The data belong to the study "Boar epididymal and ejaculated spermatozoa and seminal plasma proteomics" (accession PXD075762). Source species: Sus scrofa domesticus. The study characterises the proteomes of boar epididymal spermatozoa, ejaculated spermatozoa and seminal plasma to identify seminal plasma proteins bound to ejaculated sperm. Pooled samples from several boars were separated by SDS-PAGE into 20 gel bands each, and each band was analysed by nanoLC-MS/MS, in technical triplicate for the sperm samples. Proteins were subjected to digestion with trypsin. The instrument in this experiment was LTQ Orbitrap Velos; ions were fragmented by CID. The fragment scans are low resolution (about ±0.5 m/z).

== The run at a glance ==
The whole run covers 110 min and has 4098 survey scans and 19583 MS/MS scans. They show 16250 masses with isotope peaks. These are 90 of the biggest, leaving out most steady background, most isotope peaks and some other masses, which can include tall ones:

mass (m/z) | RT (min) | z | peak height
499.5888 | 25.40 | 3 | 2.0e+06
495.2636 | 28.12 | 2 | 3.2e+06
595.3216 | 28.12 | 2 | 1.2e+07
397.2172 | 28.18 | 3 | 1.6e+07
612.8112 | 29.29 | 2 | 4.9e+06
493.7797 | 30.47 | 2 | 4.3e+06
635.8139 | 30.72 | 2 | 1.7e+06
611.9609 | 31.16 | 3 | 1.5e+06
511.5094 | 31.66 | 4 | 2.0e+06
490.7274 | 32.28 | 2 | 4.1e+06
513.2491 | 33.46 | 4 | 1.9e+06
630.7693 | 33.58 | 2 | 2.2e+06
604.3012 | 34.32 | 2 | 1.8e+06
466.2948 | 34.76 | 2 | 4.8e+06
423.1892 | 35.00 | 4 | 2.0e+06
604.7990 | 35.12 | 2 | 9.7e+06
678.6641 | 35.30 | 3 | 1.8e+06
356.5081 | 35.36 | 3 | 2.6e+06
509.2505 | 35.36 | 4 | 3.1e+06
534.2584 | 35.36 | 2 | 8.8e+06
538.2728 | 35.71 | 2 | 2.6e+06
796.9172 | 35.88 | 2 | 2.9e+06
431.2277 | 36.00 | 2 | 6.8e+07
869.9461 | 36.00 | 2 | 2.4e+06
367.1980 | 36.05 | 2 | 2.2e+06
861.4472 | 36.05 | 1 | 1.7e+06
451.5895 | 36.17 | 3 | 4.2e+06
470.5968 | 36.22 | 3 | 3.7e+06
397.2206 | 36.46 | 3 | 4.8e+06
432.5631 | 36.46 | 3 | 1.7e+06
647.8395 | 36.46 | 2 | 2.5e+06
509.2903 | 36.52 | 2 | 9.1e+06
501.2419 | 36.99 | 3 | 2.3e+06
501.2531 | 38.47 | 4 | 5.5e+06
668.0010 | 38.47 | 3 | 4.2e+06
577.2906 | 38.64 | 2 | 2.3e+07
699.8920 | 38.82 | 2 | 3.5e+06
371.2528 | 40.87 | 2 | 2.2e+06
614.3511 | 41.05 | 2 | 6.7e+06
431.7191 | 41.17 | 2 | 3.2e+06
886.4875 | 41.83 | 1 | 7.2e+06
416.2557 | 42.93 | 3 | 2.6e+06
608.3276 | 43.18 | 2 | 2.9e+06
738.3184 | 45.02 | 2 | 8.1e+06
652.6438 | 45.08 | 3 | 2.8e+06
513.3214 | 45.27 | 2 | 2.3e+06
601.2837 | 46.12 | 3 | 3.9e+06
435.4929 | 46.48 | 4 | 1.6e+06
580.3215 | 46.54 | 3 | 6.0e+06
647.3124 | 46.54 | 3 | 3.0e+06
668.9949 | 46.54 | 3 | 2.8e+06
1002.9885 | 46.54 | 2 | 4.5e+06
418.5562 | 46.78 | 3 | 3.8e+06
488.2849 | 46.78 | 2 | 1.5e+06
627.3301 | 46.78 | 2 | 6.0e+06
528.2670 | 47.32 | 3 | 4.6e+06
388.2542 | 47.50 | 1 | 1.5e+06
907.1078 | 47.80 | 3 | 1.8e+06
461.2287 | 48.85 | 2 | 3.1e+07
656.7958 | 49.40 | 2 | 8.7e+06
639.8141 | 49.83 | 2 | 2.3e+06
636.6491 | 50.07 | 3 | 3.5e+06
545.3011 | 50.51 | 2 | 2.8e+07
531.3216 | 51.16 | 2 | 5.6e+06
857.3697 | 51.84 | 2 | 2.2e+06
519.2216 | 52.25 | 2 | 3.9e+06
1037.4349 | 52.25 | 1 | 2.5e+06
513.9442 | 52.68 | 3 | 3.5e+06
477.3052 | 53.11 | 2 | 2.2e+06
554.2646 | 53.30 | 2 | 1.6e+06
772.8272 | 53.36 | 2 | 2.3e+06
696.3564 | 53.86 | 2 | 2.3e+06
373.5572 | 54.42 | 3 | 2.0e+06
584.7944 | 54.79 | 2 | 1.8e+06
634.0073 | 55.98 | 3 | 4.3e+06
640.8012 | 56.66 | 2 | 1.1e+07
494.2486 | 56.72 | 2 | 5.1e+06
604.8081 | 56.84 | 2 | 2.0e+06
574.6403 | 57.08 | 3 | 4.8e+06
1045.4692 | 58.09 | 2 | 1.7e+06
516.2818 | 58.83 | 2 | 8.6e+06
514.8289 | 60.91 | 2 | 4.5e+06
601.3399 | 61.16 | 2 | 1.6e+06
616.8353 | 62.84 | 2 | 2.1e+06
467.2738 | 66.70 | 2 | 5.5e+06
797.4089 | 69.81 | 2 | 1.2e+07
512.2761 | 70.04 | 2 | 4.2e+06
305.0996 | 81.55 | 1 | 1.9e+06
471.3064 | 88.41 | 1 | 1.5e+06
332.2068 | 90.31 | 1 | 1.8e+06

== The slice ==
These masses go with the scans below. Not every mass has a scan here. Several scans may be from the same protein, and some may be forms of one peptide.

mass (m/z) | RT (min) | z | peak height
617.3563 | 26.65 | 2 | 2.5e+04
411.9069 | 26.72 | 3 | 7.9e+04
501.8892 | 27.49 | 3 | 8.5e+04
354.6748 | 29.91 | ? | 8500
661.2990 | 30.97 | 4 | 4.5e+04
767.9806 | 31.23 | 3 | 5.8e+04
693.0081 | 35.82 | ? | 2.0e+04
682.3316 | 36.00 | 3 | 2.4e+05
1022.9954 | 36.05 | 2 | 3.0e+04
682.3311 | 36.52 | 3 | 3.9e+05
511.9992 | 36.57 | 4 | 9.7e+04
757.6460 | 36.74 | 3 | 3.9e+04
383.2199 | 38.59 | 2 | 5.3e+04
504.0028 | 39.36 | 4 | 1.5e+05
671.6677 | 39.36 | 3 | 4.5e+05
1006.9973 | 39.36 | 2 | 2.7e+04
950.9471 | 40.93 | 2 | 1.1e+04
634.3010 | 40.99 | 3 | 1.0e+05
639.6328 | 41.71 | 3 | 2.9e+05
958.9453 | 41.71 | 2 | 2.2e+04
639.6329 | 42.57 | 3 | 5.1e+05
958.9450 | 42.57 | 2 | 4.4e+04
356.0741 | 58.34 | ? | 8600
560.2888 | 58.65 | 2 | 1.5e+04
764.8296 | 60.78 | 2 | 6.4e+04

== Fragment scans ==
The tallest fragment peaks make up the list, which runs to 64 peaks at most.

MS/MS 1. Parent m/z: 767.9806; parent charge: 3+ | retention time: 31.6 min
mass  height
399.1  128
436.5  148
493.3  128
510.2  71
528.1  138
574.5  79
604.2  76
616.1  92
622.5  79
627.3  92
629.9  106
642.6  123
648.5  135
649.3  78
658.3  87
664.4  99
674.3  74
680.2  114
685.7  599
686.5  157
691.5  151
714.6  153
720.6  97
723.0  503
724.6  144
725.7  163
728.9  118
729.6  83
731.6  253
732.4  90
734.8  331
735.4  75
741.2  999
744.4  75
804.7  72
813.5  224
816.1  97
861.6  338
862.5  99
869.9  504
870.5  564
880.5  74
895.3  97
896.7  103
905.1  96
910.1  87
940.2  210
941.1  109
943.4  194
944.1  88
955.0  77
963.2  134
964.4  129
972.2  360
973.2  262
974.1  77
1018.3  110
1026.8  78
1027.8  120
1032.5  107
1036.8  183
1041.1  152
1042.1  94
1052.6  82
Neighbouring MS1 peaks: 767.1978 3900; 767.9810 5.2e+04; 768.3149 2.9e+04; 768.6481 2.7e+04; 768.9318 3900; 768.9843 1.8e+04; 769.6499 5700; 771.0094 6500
Interpretation: ETEGM[Oxidation]NYW[Dioxidation]QGWKNHC[Carbamidomethyl]EGK, probability 0.55; else ETEGM[Oxidation]NYWQGW[Dioxidation]KNHC[Carbamidomethyl]EGK, probability 0.30; else something unlisted, probability 0.15
Assignments, assuming the first:
493.3  y4
744.4  y6
622.5  y10²⁺
731.6  y11²⁺
869.9  y13²⁺
943.4  y14²⁺
972.2  y15²⁺
604.2  b14³⁺
399.1  b4-H2O

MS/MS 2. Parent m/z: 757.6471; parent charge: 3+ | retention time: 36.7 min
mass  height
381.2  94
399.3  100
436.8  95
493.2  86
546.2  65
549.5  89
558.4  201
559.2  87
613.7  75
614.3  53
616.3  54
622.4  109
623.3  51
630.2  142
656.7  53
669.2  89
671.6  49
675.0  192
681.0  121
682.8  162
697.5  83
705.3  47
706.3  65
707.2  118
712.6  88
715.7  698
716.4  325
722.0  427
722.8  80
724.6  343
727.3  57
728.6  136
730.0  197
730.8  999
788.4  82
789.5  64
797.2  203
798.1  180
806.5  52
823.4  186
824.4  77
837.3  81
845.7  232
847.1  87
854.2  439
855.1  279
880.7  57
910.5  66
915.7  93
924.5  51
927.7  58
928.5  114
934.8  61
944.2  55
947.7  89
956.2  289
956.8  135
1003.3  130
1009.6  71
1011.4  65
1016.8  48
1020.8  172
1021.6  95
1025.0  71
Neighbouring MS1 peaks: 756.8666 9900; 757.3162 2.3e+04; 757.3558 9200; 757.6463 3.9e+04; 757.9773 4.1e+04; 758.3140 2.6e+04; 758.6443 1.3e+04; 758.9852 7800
Interpretation: ETEGM[Oxidation]NYWQ[Deamidated]GWKNHC[Carbamidomethyl]EGK, probability 0.50; else ETEGM[Oxidation]NYWQGWKN[Deamidated]HC[Carbamidomethyl]EGK, probability 0.30; else ETEGM[Oxidation]N[Deamidated]YWQGWKNHC[Carbamidomethyl]EGK, probability 0.10
Assignments, assuming the first:
493.2  y4
630.2  y5
436.8  y7²⁺
558.4  y9²⁺
715.7  y11²⁺
797.2  y12²⁺
854.2  y13²⁺
956.8  y15²⁺
727.3  y6-NH3
546.2  b5-H2O
823.4  b7-H2O
824.4  b7-H2O iso1

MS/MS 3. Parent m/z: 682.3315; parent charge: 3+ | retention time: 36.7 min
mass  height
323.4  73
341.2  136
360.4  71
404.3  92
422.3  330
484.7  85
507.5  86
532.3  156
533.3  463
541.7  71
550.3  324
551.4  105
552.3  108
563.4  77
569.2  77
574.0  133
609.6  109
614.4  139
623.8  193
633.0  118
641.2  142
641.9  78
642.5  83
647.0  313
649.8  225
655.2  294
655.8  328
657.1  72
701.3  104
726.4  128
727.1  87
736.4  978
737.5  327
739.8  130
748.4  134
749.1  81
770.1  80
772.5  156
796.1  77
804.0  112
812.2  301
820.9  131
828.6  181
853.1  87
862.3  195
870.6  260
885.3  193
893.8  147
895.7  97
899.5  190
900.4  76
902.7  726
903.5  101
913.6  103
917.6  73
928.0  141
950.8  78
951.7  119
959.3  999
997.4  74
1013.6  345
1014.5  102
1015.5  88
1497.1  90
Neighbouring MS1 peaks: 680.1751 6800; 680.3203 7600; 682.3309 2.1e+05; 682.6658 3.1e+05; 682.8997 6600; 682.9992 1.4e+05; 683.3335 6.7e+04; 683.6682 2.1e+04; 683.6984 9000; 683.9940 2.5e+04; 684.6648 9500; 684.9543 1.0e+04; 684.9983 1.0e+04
Interpretation: KIVKETEGM[Oxidation]NYWQGW[Dioxidation]K, probability 0.85; else something unlisted, probability 0.15
Assignments:
422.3  y3
550.3  y4
736.4  y5
899.5  y6
1013.6  y7
507.5  y7²⁺
609.6  y9²⁺
853.1  y13²⁺
569.2  y13³⁺
902.7  y14²⁺
959.3  y15²⁺
828.6  b7
574.0  b10²⁺
655.8  b11²⁺
748.4  b12²⁺
812.2  b13²⁺
404.3  y3-H2O
532.3  y4-H2O
533.3  y4-NH3
323.4  b3-H2O
551.4  y4 iso1
737.5  y5 iso1
900.4  y6 iso1
1014.5  y7 iso1

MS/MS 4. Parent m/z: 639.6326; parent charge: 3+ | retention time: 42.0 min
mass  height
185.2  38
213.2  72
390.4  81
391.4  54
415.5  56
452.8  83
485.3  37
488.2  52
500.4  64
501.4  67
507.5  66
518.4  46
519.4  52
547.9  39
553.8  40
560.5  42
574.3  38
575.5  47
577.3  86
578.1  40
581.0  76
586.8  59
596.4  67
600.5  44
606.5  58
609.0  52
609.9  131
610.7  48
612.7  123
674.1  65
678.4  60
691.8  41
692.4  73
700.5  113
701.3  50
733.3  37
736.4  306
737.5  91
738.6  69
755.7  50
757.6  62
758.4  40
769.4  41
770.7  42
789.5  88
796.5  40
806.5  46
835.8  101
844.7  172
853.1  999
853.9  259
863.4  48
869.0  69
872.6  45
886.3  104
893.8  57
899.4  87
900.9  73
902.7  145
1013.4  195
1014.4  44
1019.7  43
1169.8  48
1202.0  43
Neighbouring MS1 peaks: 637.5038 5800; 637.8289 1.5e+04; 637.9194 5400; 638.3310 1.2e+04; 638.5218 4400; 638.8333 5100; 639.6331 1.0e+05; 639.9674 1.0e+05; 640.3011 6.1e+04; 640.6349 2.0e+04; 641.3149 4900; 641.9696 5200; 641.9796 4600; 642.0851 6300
Against scan 3, the neutral mass is about 128.10 Da lighter. Recurring here: that scan's y5, y6, y7, y7²⁺, y13²⁺ and y14²⁺.
Interpretation: IVKETEGM[Oxidation]NYW[Dioxidation]QGWK, probability 0.90
Assignments:
390.4  y3
518.4  y4
736.4  y5
899.4  y6
1013.4  y7
507.5  y7²⁺
581.0  y8²⁺
853.1  y13²⁺
902.7  y14²⁺
213.2  b2
757.6  b7
452.8  b8²⁺
185.2  a2
700.5  b6 or b11²⁺
886.3  b14²⁺ or b8-H2O
737.5  y5 iso1
1014.4  y7 iso1

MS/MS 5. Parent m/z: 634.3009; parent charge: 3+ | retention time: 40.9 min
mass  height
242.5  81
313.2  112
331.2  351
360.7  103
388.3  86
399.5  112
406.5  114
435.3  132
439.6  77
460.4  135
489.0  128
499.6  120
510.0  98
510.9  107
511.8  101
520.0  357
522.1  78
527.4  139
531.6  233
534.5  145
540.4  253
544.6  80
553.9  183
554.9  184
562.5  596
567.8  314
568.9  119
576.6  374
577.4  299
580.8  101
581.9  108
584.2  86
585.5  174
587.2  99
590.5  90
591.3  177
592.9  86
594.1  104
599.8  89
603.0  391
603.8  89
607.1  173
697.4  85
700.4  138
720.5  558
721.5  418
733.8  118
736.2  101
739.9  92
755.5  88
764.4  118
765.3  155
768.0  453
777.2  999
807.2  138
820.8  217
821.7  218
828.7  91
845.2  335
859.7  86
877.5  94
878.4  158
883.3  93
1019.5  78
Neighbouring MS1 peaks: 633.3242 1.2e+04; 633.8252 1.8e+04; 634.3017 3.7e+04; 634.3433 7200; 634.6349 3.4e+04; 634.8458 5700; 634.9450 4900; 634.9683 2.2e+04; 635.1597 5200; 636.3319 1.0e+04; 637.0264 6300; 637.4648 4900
Against scan 4, the neutral mass is about 16.00 Da lighter. Moved by the same mass, divided by the ion's charge: that scan's y5 to 720.5, y6 to 883.3, y7²⁺ to 499.6, y13²⁺ to 845.2.
Interpretation: IVKETEGM[Oxidation]NYWQGW[Oxidation]K, probability 0.85; else something unlisted, probability 0.15
Assignments:
720.5  y5
883.3  y6
499.6  y7²⁺
845.2  y13²⁺
700.4  b6
510.0  b9²⁺
591.3  b10²⁺
777.2  b13²⁺
331.2  y2-H2O
388.3  y3-H2O
768.0  b13-H2O²⁺
313.2  a3

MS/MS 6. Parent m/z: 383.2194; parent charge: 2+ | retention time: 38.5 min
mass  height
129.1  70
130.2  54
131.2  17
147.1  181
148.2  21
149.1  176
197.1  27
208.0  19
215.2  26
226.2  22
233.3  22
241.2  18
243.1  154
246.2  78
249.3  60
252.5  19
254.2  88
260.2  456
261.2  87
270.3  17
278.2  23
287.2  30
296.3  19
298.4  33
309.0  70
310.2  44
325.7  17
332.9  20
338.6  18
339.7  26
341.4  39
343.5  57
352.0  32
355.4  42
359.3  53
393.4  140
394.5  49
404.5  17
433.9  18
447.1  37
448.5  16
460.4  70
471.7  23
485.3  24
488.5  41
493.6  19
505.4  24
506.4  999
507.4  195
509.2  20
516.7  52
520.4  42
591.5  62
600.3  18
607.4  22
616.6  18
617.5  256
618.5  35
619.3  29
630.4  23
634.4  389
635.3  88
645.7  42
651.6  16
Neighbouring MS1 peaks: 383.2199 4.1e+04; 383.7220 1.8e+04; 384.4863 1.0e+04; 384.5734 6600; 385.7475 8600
Interpretation: no confident match

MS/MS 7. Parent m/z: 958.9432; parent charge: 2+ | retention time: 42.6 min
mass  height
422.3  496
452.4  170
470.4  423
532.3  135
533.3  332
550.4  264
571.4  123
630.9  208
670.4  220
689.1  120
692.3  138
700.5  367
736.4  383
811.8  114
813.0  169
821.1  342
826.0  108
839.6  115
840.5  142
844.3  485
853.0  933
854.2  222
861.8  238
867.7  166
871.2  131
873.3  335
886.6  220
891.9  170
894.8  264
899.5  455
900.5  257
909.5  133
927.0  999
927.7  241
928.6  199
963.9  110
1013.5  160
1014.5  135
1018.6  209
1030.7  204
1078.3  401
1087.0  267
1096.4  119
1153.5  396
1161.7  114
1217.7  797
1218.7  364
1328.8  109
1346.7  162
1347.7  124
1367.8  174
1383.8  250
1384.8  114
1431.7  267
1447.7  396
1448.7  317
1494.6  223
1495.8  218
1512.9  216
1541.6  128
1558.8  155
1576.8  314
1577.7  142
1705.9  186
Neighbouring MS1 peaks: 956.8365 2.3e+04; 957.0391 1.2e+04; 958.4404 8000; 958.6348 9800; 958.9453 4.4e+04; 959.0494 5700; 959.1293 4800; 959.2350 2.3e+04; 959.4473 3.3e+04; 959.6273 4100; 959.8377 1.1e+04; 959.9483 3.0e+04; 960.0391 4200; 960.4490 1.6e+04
Same neutral mass as scan 4, at another charge. A modification may sit on another residue here, which would move the fragments between the two sites. The peaks in common include that scan's y5, y6, y7 and y13²⁺.
Interpretation: IVKETEGM[Oxidation]NYWQGW[Dioxidation]K, probability 0.85; else something unlisted, probability 0.15
Assignments:
422.3  y3
550.4  y4
736.4  y5
899.5  y6
1013.5  y7
1217.7  y9
1346.7  y10
1447.7  y11
1576.8  y12
853.0  y13²⁺
470.4  b4
571.4  b5
700.5  b6
1018.6  b9
1367.8  b11
1495.8  b12
532.3  y4-H2O
1558.8  y12-H2O
452.4  b4-H2O
886.6  b8-H2O
900.5  y6 iso1
1218.7  y9 iso1
1347.7  y10 iso1
1448.7  y11 iso1
1577.7  y12 iso1

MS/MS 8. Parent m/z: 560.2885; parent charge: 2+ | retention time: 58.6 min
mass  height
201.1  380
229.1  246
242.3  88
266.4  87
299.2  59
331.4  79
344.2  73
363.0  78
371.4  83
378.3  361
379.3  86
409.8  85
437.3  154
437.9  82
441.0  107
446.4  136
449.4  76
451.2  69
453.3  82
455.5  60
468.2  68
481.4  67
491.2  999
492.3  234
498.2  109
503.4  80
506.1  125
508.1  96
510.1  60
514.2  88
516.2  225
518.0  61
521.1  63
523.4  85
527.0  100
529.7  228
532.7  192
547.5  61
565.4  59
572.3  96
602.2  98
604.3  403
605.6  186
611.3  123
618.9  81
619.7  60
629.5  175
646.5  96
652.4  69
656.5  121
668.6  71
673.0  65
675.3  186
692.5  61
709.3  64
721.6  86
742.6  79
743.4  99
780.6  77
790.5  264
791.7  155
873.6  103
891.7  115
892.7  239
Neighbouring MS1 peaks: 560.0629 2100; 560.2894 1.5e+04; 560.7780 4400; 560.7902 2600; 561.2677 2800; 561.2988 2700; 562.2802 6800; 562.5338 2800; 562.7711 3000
Interpretation: DLTDAIIC[Carbamidomethyl]AK, probability 0.99
Assignments:
378.3  y3
491.2  y4
604.3  y5
675.3  y6
790.5  y7
446.4  y8²⁺
229.1  b2
516.2  b5
629.5  b6
742.6  b7
498.2  b5-H2O
611.3  b6-H2O
201.1  a2
379.3  y3 iso1
492.3  y4 iso1

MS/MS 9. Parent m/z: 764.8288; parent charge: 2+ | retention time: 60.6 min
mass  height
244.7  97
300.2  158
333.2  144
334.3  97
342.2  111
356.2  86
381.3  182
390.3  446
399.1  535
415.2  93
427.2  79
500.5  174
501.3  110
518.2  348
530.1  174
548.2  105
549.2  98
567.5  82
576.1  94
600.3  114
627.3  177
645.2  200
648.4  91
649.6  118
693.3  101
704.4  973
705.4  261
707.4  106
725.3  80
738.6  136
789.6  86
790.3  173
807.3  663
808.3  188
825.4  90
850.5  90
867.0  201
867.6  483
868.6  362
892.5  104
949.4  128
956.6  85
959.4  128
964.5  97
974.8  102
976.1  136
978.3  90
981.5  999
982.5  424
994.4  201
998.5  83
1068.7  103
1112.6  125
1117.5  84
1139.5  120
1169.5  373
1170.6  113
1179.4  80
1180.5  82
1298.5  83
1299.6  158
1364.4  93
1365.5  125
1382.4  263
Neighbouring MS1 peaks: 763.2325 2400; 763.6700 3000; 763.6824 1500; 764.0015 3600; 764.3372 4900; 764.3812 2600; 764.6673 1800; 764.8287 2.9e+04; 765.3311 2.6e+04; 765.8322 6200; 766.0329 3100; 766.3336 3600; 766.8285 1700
Interpretation: ETEGMNYWQGWK, probability 0.99
Assignments:
333.2  y2
390.3  y3
518.2  y4
704.4  y5
867.6  y6
981.5  y7
1112.6  y8
1169.5  y9
1298.5  y10
548.2  b5
825.4  b7
1139.5  b9
1382.4  b11
342.2  b3-H2O
399.1  b4-H2O
530.1  b5-H2O
645.2  b6-NH3
807.3  b7-H2O
994.4  b8-NH3
1179.4  b10-NH3
1364.4  b11-H2O
1365.5  b11-NH3
705.4  y5 iso1
808.3  b7-H2O iso1
982.5  y7 iso1
1170.6  y9 iso1

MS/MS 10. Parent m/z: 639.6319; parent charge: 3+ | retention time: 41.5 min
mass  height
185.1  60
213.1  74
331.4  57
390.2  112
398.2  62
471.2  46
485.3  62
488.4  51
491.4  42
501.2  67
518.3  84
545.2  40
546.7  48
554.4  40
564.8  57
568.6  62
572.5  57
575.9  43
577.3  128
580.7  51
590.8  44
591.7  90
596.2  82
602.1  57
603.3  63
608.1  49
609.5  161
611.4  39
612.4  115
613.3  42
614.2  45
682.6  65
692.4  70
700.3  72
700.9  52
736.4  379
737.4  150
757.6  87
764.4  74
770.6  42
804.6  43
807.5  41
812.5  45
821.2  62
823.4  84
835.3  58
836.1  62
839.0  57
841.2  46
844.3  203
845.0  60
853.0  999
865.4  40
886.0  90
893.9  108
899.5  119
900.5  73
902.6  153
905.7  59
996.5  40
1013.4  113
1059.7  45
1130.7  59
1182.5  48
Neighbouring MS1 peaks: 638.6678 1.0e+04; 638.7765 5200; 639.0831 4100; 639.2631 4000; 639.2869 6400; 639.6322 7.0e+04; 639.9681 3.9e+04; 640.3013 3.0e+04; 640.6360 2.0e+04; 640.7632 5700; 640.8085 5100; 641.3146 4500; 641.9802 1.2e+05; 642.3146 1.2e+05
Same neutral mass as scan 7, in a different charge state. A modification may sit on another residue here, which would move the fragments between the two sites. The peaks in common include scan 7's y5, y6, y7 and y13²⁺.
Interpretation: IVKETEGM[Oxidation]NYW[Dioxidation]QGWK, probability 0.90
Assignments:
390.2  y3
518.3  y4
736.4  y5
899.5  y6
1013.4  y7
580.7  y8²⁺
609.5  y9²⁺
853.0  y13²⁺
902.6  y14²⁺
213.1  b2
757.6  b7
591.7  b10²⁺
764.4  b12²⁺
886.0  b14²⁺
554.4  b5-NH3
185.1  a2
844.3  y13-NH3²⁺ or y13-H2O²⁺
737.4  y5 iso1
900.5  y6 iso1

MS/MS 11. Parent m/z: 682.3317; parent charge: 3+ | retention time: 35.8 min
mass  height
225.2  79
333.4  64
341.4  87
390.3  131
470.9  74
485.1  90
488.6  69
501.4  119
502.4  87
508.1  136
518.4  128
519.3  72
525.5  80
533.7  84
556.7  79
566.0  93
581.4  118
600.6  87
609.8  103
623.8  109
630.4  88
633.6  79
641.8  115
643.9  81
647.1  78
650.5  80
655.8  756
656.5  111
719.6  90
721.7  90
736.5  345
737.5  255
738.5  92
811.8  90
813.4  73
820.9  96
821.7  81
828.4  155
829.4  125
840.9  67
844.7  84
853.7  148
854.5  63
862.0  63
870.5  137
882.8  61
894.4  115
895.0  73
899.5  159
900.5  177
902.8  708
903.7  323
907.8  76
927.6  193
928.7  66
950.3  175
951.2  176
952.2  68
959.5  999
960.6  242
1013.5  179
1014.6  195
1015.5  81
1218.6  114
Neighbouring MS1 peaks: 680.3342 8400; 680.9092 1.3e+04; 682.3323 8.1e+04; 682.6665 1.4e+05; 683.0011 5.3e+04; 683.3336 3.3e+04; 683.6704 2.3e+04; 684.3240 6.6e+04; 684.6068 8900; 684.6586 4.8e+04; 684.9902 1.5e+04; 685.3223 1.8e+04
The same precursor as scan 3. A modification may sit on another residue here, which would move the fragments between the two sites. The peaks in common include that scan's b11²⁺, y5, y6, y7 and y14²⁺.
Interpretation: KIVKETEGM[Oxidation]NYW[Dioxidation]QGWK, probability 0.90
Assignments:
333.4  y2
390.3  y3
518.4  y4
736.5  y5
899.5  y6
1013.5  y7
902.8  y14²⁺
655.8  b11²⁺
828.4  b13²⁺
225.2  b2-NH3
1014.6  b9-H2O
508.1  b9-H2O²⁺
341.4  b3 or b6-H2O²⁺
1015.5  b9-H2O iso1

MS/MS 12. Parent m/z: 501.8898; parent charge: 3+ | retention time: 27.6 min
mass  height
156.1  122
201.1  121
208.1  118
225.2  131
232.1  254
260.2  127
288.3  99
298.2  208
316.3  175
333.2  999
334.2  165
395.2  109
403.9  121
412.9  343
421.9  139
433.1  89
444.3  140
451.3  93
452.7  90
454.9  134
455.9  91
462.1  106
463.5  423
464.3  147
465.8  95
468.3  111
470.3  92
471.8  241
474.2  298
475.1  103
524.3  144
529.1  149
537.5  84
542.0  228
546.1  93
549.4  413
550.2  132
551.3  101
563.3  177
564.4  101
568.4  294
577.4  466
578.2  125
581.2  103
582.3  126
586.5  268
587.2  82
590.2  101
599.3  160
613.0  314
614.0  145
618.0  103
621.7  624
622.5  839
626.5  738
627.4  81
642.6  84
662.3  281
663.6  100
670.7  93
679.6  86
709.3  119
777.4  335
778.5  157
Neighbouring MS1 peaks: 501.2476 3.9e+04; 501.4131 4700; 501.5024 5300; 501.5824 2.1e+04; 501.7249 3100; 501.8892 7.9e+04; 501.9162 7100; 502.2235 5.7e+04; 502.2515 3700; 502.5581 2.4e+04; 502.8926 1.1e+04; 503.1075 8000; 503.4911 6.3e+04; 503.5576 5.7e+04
Interpretation: N[Deamidated]HC[Carbamidomethyl]EGKDLSEWK, probability 0.98
Assignments:
333.2  y2
462.1  y3
549.4  y4
662.3  y5
777.4  y6
626.5  y10²⁺
463.5  y11³⁺
599.3  b5
421.9  b7²⁺
586.5  b10²⁺
679.6  b11²⁺
581.2  b5-H2O
577.4  b10-H2O²⁺
225.2  a2
412.9  b3 or b7-H2O²⁺
550.2  y4 iso1
778.5  y6 iso1

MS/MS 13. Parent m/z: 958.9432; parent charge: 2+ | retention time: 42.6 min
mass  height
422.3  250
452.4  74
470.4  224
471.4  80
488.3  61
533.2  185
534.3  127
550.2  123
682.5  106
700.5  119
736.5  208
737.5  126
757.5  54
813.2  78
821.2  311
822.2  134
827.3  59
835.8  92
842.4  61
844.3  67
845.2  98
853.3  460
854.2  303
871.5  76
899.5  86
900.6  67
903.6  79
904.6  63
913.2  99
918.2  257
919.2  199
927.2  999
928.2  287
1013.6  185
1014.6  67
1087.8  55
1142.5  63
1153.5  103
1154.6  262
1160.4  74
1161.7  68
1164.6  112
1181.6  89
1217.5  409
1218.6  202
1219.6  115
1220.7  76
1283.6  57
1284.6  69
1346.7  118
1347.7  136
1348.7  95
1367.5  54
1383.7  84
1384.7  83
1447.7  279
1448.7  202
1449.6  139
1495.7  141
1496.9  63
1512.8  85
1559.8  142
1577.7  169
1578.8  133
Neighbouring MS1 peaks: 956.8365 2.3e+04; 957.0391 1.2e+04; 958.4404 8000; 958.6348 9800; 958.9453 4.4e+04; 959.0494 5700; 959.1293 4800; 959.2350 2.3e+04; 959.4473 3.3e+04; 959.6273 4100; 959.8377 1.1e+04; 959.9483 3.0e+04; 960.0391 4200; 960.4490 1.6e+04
The same precursor as scan 7 and at about the same time. Recurring here: scan 7's y4, y5, y6, y7, y9, y10, y11 and y13²⁺.
Interpretation: IVKETEGM[Oxidation]NYWQGW[Dioxidation]K, probability 0.85; else something unlisted, probability 0.15
Assignments:
422.3  y3
550.2  y4
736.5  y5
899.5  y6
1013.6  y7
1160.4  y8
1217.5  y9
1346.7  y10
1447.7  y11
853.3  y13²⁺
470.4  b4
700.5  b6
757.5  b7
1181.6  b10
1367.5  b11
1495.7  b12
533.2  y4-NH3
1142.5  y8-H2O
452.4  b4-H2O
682.5  b6-H2O
1164.6  b10-NH3
471.4  b4 iso1
737.5  y5 iso1
1014.6  y7 iso1
1218.6  y9 iso1
1448.7  y11 iso1
1496.9  b12 iso1

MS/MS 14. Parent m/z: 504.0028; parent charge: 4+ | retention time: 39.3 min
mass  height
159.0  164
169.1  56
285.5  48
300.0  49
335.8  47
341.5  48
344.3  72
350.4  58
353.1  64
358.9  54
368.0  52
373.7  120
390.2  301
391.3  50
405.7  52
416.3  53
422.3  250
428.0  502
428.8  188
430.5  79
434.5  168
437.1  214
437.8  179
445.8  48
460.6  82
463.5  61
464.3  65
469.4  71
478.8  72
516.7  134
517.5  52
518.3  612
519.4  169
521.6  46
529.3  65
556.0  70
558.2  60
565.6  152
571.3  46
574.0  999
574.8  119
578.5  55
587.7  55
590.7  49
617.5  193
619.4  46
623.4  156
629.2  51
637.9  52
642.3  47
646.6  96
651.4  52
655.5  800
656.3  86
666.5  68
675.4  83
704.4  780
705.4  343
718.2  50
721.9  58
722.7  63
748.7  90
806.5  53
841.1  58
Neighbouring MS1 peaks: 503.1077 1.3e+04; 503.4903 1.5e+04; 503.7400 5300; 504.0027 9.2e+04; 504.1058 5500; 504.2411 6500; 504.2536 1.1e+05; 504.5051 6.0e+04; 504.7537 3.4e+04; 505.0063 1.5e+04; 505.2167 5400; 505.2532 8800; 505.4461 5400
Relative to scan 3, the neutral mass is about 31.99 Da lighter. Recurring here: that scan's b10²⁺, b11²⁺ and b12²⁺. Shifted by that mass: scan 3's y3 to 390.2, y4 to 518.3, y5 to 704.4.
Interpretation: KIVKETEGM[Oxidation]NYWQGWK, probability 0.99
Assignments:
390.2  y3
518.3  y4
704.4  y5
469.4  b4
516.7  b9²⁺
574.0  b10²⁺
655.5  b11²⁺
748.7  b12²⁺
841.1  b14²⁺
646.6  b11-H2O²⁺
434.5  b8-H2O²⁺ or y6²⁺
159.0  Imm-W
391.3  y3 iso1
519.4  y4 iso1
705.4  y5 iso1

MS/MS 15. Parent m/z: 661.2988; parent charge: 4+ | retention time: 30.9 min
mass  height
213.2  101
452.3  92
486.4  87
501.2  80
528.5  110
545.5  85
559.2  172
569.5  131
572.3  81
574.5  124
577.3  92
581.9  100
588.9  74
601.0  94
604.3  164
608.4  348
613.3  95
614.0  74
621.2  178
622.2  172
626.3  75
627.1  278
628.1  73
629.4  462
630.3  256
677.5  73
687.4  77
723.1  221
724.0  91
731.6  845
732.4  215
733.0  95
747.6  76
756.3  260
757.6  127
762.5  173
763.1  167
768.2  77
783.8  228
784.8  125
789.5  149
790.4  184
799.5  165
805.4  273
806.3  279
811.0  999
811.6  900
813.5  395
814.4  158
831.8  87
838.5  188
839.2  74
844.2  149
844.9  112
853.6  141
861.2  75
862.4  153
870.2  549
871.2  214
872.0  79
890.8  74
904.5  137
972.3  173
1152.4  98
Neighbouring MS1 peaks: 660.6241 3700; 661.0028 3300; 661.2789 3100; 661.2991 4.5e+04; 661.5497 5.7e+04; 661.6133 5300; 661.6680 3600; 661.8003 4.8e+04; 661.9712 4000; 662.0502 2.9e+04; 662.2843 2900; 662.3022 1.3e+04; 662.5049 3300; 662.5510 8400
Interpretation: IVKETEGM[Oxidation]NYW[Dioxidation]QGWKNHC[Carbamidomethyl]EGK, probability 0.40; else IVKETEGM[Oxidation]NYWQGW[Dioxidation]KNHC[Carbamidomethyl]EGK, probability 0.40; else something unlisted, probability 0.20
Assignments, assuming the first:
731.6  y11²⁺
870.2  y13²⁺
629.4  y14³⁺
972.3  y15²⁺
768.2  y18³⁺
811.0  y19³⁺
213.2  b2
757.6  b7
904.5  b8
452.3  b4-H2O
613.3  y5-NH3 or y10-H2O²⁺

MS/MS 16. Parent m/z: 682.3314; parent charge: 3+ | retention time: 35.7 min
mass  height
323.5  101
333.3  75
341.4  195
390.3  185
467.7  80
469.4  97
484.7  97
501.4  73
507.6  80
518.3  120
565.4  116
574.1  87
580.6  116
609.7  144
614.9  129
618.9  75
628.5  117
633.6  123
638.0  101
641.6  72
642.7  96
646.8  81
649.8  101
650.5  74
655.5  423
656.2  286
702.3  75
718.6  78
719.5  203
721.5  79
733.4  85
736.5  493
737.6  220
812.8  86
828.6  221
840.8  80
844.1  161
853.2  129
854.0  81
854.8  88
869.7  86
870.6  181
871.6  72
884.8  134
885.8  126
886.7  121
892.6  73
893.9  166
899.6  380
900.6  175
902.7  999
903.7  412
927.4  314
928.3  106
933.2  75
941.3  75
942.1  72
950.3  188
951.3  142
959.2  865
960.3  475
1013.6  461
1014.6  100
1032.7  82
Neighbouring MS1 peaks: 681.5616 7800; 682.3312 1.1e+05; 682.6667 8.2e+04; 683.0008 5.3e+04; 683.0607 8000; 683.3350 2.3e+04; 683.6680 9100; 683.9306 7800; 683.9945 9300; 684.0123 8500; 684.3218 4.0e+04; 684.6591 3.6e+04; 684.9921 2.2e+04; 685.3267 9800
Same precursor as scan 3. A modification may sit on another residue here, which would move the fragments between the two sites. The peaks in common include that scan's b11²⁺, y5, y6, y7, y9²⁺, y13²⁺, y14²⁺ and y15²⁺.
Interpretation: KIVKETEGM[Oxidation]NYW[Dioxidation]QGWK, probability 0.90
Assignments:
333.3  y2
390.3  y3
518.3  y4
736.5  y5
899.6  y6
1013.6  y7
609.7  y9²⁺
853.2  y13²⁺
902.7  y14²⁺
959.2  y15²⁺
341.4  b3
469.4  b4
1032.7  b9
574.1  b10²⁺
655.5  b11²⁺
501.4  y4-NH3
719.5  y5-NH3
828.6  b7 or b13²⁺
950.3  b15²⁺ or y15-H2O²⁺
737.6  y5 iso1
900.6  y6 iso1
1014.6  y7 iso1

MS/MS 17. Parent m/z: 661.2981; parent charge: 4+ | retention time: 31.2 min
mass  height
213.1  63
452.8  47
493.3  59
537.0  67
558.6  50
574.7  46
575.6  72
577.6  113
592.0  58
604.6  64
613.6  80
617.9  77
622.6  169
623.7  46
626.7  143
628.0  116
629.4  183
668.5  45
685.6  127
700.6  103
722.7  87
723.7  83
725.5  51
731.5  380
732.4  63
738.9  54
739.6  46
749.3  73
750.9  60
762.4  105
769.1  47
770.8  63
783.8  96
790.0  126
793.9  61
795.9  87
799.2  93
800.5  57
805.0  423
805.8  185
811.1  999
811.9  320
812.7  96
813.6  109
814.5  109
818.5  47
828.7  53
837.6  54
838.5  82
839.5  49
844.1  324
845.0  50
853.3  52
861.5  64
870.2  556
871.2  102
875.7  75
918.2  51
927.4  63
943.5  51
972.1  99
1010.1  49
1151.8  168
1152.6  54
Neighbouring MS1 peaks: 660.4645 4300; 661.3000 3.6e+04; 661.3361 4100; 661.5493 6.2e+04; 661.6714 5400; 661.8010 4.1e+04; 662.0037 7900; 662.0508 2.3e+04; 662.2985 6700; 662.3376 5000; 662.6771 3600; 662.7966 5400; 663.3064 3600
Compared with scan 4, the neutral mass is about 725.29 Da heavier. Shared peaks include that scan's b2 and b8²⁺. Moved by the same mass, divided by the ion's charge: that scan's y7²⁺ to 870.2 (y13²⁺ here), y8²⁺ to 943.5 (y14²⁺ here).
Interpretation: IVKETEGM[Oxidation]NYW[Dioxidation]QGWKNHC[Carbamidomethyl]EGK, probability 0.70; else IVKETEGM[Oxidation]NYWQGW[Dioxidation]KNHC[Carbamidomethyl]EGK, probability 0.15; else something unlisted, probability 0.15
Assignments, assuming the first:
493.3  y4
622.6  y10²⁺
731.5  y11²⁺
870.2  y13²⁺
943.5  y14²⁺
629.4  y14³⁺
972.1  y15²⁺
1151.8  y18²⁺
811.1  y19³⁺
844.1  y20³⁺
213.1  b2
452.8  b8²⁺
783.8  b13-H2O²⁺
700.6  b11²⁺ or b6

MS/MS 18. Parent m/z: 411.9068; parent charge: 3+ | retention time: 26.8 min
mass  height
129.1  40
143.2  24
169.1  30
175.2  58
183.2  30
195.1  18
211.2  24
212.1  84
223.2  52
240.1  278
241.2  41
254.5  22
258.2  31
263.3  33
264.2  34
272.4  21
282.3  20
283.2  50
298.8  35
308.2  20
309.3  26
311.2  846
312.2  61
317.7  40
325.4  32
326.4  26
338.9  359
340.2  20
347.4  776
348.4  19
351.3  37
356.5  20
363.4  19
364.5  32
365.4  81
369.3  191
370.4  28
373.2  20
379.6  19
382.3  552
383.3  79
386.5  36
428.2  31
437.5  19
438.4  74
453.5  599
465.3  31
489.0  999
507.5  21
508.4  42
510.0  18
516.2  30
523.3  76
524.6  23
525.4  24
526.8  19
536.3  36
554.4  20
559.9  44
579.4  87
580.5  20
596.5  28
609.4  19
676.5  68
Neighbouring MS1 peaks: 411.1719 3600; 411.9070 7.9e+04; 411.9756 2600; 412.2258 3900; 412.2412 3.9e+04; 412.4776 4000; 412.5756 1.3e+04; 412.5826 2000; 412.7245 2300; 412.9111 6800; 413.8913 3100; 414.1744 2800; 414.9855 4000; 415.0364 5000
Interpretation: EQAVLPARPPR, probability 0.99
Assignments:
175.2  y1
369.3  y3
525.4  y4
596.5  y5
347.4  y6²⁺
453.5  y8²⁺
489.0  y9²⁺
258.2  b2
428.2  b4
579.4  y5-NH3
240.1  b2-H2O
370.4  y3 iso1
580.5  y5-NH3 iso1

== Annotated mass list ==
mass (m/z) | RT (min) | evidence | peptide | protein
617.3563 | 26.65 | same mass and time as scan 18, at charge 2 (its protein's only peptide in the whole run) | EQAVLPARPPR | TMEM69 (rests on one peptide)
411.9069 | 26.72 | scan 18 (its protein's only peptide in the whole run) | EQAVLPARPPR | TMEM69 (rests on one peptide)
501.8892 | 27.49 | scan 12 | N[Deamidated]HC[Carbamidomethyl]EGKDLSEWK | Lysozyme-like protein 1 (A0A8D0UA14)
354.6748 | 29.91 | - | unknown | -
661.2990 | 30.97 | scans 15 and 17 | IVKETEGM[Oxidation]NYW[Dioxidation]QGWKNHC[Carbamidomethyl]EGK (site uncertain) | Lysozyme-like protein 1 (A0A8D0UA14)
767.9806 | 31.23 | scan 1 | ETEGM[Oxidation]NYW[Dioxidation]QGWKNHC[Carbamidomethyl]EGK (site uncertain) | Lysozyme-like protein 1 (A0A8D0UA14)
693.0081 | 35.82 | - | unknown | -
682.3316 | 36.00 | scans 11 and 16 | KIVKETEGM[Oxidation]NYW[Dioxidation]QGWK | Lysozyme-like protein 1 (A0A8D0UA14)
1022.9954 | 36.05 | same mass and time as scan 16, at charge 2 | KIVKETEGM[Oxidation]NYW[Dioxidation]QGWK | Lysozyme-like protein 1 (A0A8D0UA14)
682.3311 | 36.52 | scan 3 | KIVKETEGM[Oxidation]NYWQGW[Dioxidation]K | Lysozyme-like protein 1 (A0A8D0UA14)
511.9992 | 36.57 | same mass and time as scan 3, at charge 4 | KIVKETEGM[Oxidation]NYWQGW[Dioxidation]K | Lysozyme-like protein 1 (A0A8D0UA14)
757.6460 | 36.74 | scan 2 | ETEGM[Oxidation]NYWQ[Deamidated]GWKNHC[Carbamidomethyl]EGK (site uncertain) | Lysozyme-like protein 1 (A0A8D0UA14)
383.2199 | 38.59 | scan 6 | unknown | -
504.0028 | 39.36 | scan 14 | KIVKETEGM[Oxidation]NYWQGWK | Lysozyme-like protein 1 (A0A8D0UA14)
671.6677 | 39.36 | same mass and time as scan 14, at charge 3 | KIVKETEGM[Oxidation]NYWQGWK | Lysozyme-like protein 1 (A0A8D0UA14)
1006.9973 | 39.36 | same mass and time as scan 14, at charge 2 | KIVKETEGM[Oxidation]NYWQGWK | Lysozyme-like protein 1 (A0A8D0UA14)
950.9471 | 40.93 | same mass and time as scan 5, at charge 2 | IVKETEGM[Oxidation]NYWQGW[Oxidation]K | Lysozyme-like protein 1 (A0A8D0UA14)
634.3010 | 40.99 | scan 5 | IVKETEGM[Oxidation]NYWQGW[Oxidation]K | Lysozyme-like protein 1 (A0A8D0UA14)
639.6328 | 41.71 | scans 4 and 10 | IVKETEGM[Oxidation]NYW[Dioxidation]QGWK | Lysozyme-like protein 1 (A0A8D0UA14)
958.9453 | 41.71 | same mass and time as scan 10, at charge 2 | IVKETEGM[Oxidation]NYW[Dioxidation]QGWK | Lysozyme-like protein 1 (A0A8D0UA14)
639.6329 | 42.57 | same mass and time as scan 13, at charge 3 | IVKETEGM[Oxidation]NYWQGW[Dioxidation]K | Lysozyme-like protein 1 (A0A8D0UA14)
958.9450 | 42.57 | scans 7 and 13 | IVKETEGM[Oxidation]NYWQGW[Dioxidation]K | Lysozyme-like protein 1 (A0A8D0UA14)
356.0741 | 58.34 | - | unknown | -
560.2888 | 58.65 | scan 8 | DLTDAIIC[Carbamidomethyl]AK | Lysozyme-like protein 1 (A0A8D0UA14)
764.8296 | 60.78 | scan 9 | ETEGMNYWQGWK | Lysozyme-like protein 1 (A0A8D0UA14)

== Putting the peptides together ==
- Scans 1, 2, 3, 4, 5, 7, 8, 9, 10, 11, 12, 13, 14, 15, 16 and 17: 7 peptides of Lysozyme-like protein 1 (LOC100517051, A0A8D0UA14). These scans cover residues 105-142 of its 148 residues.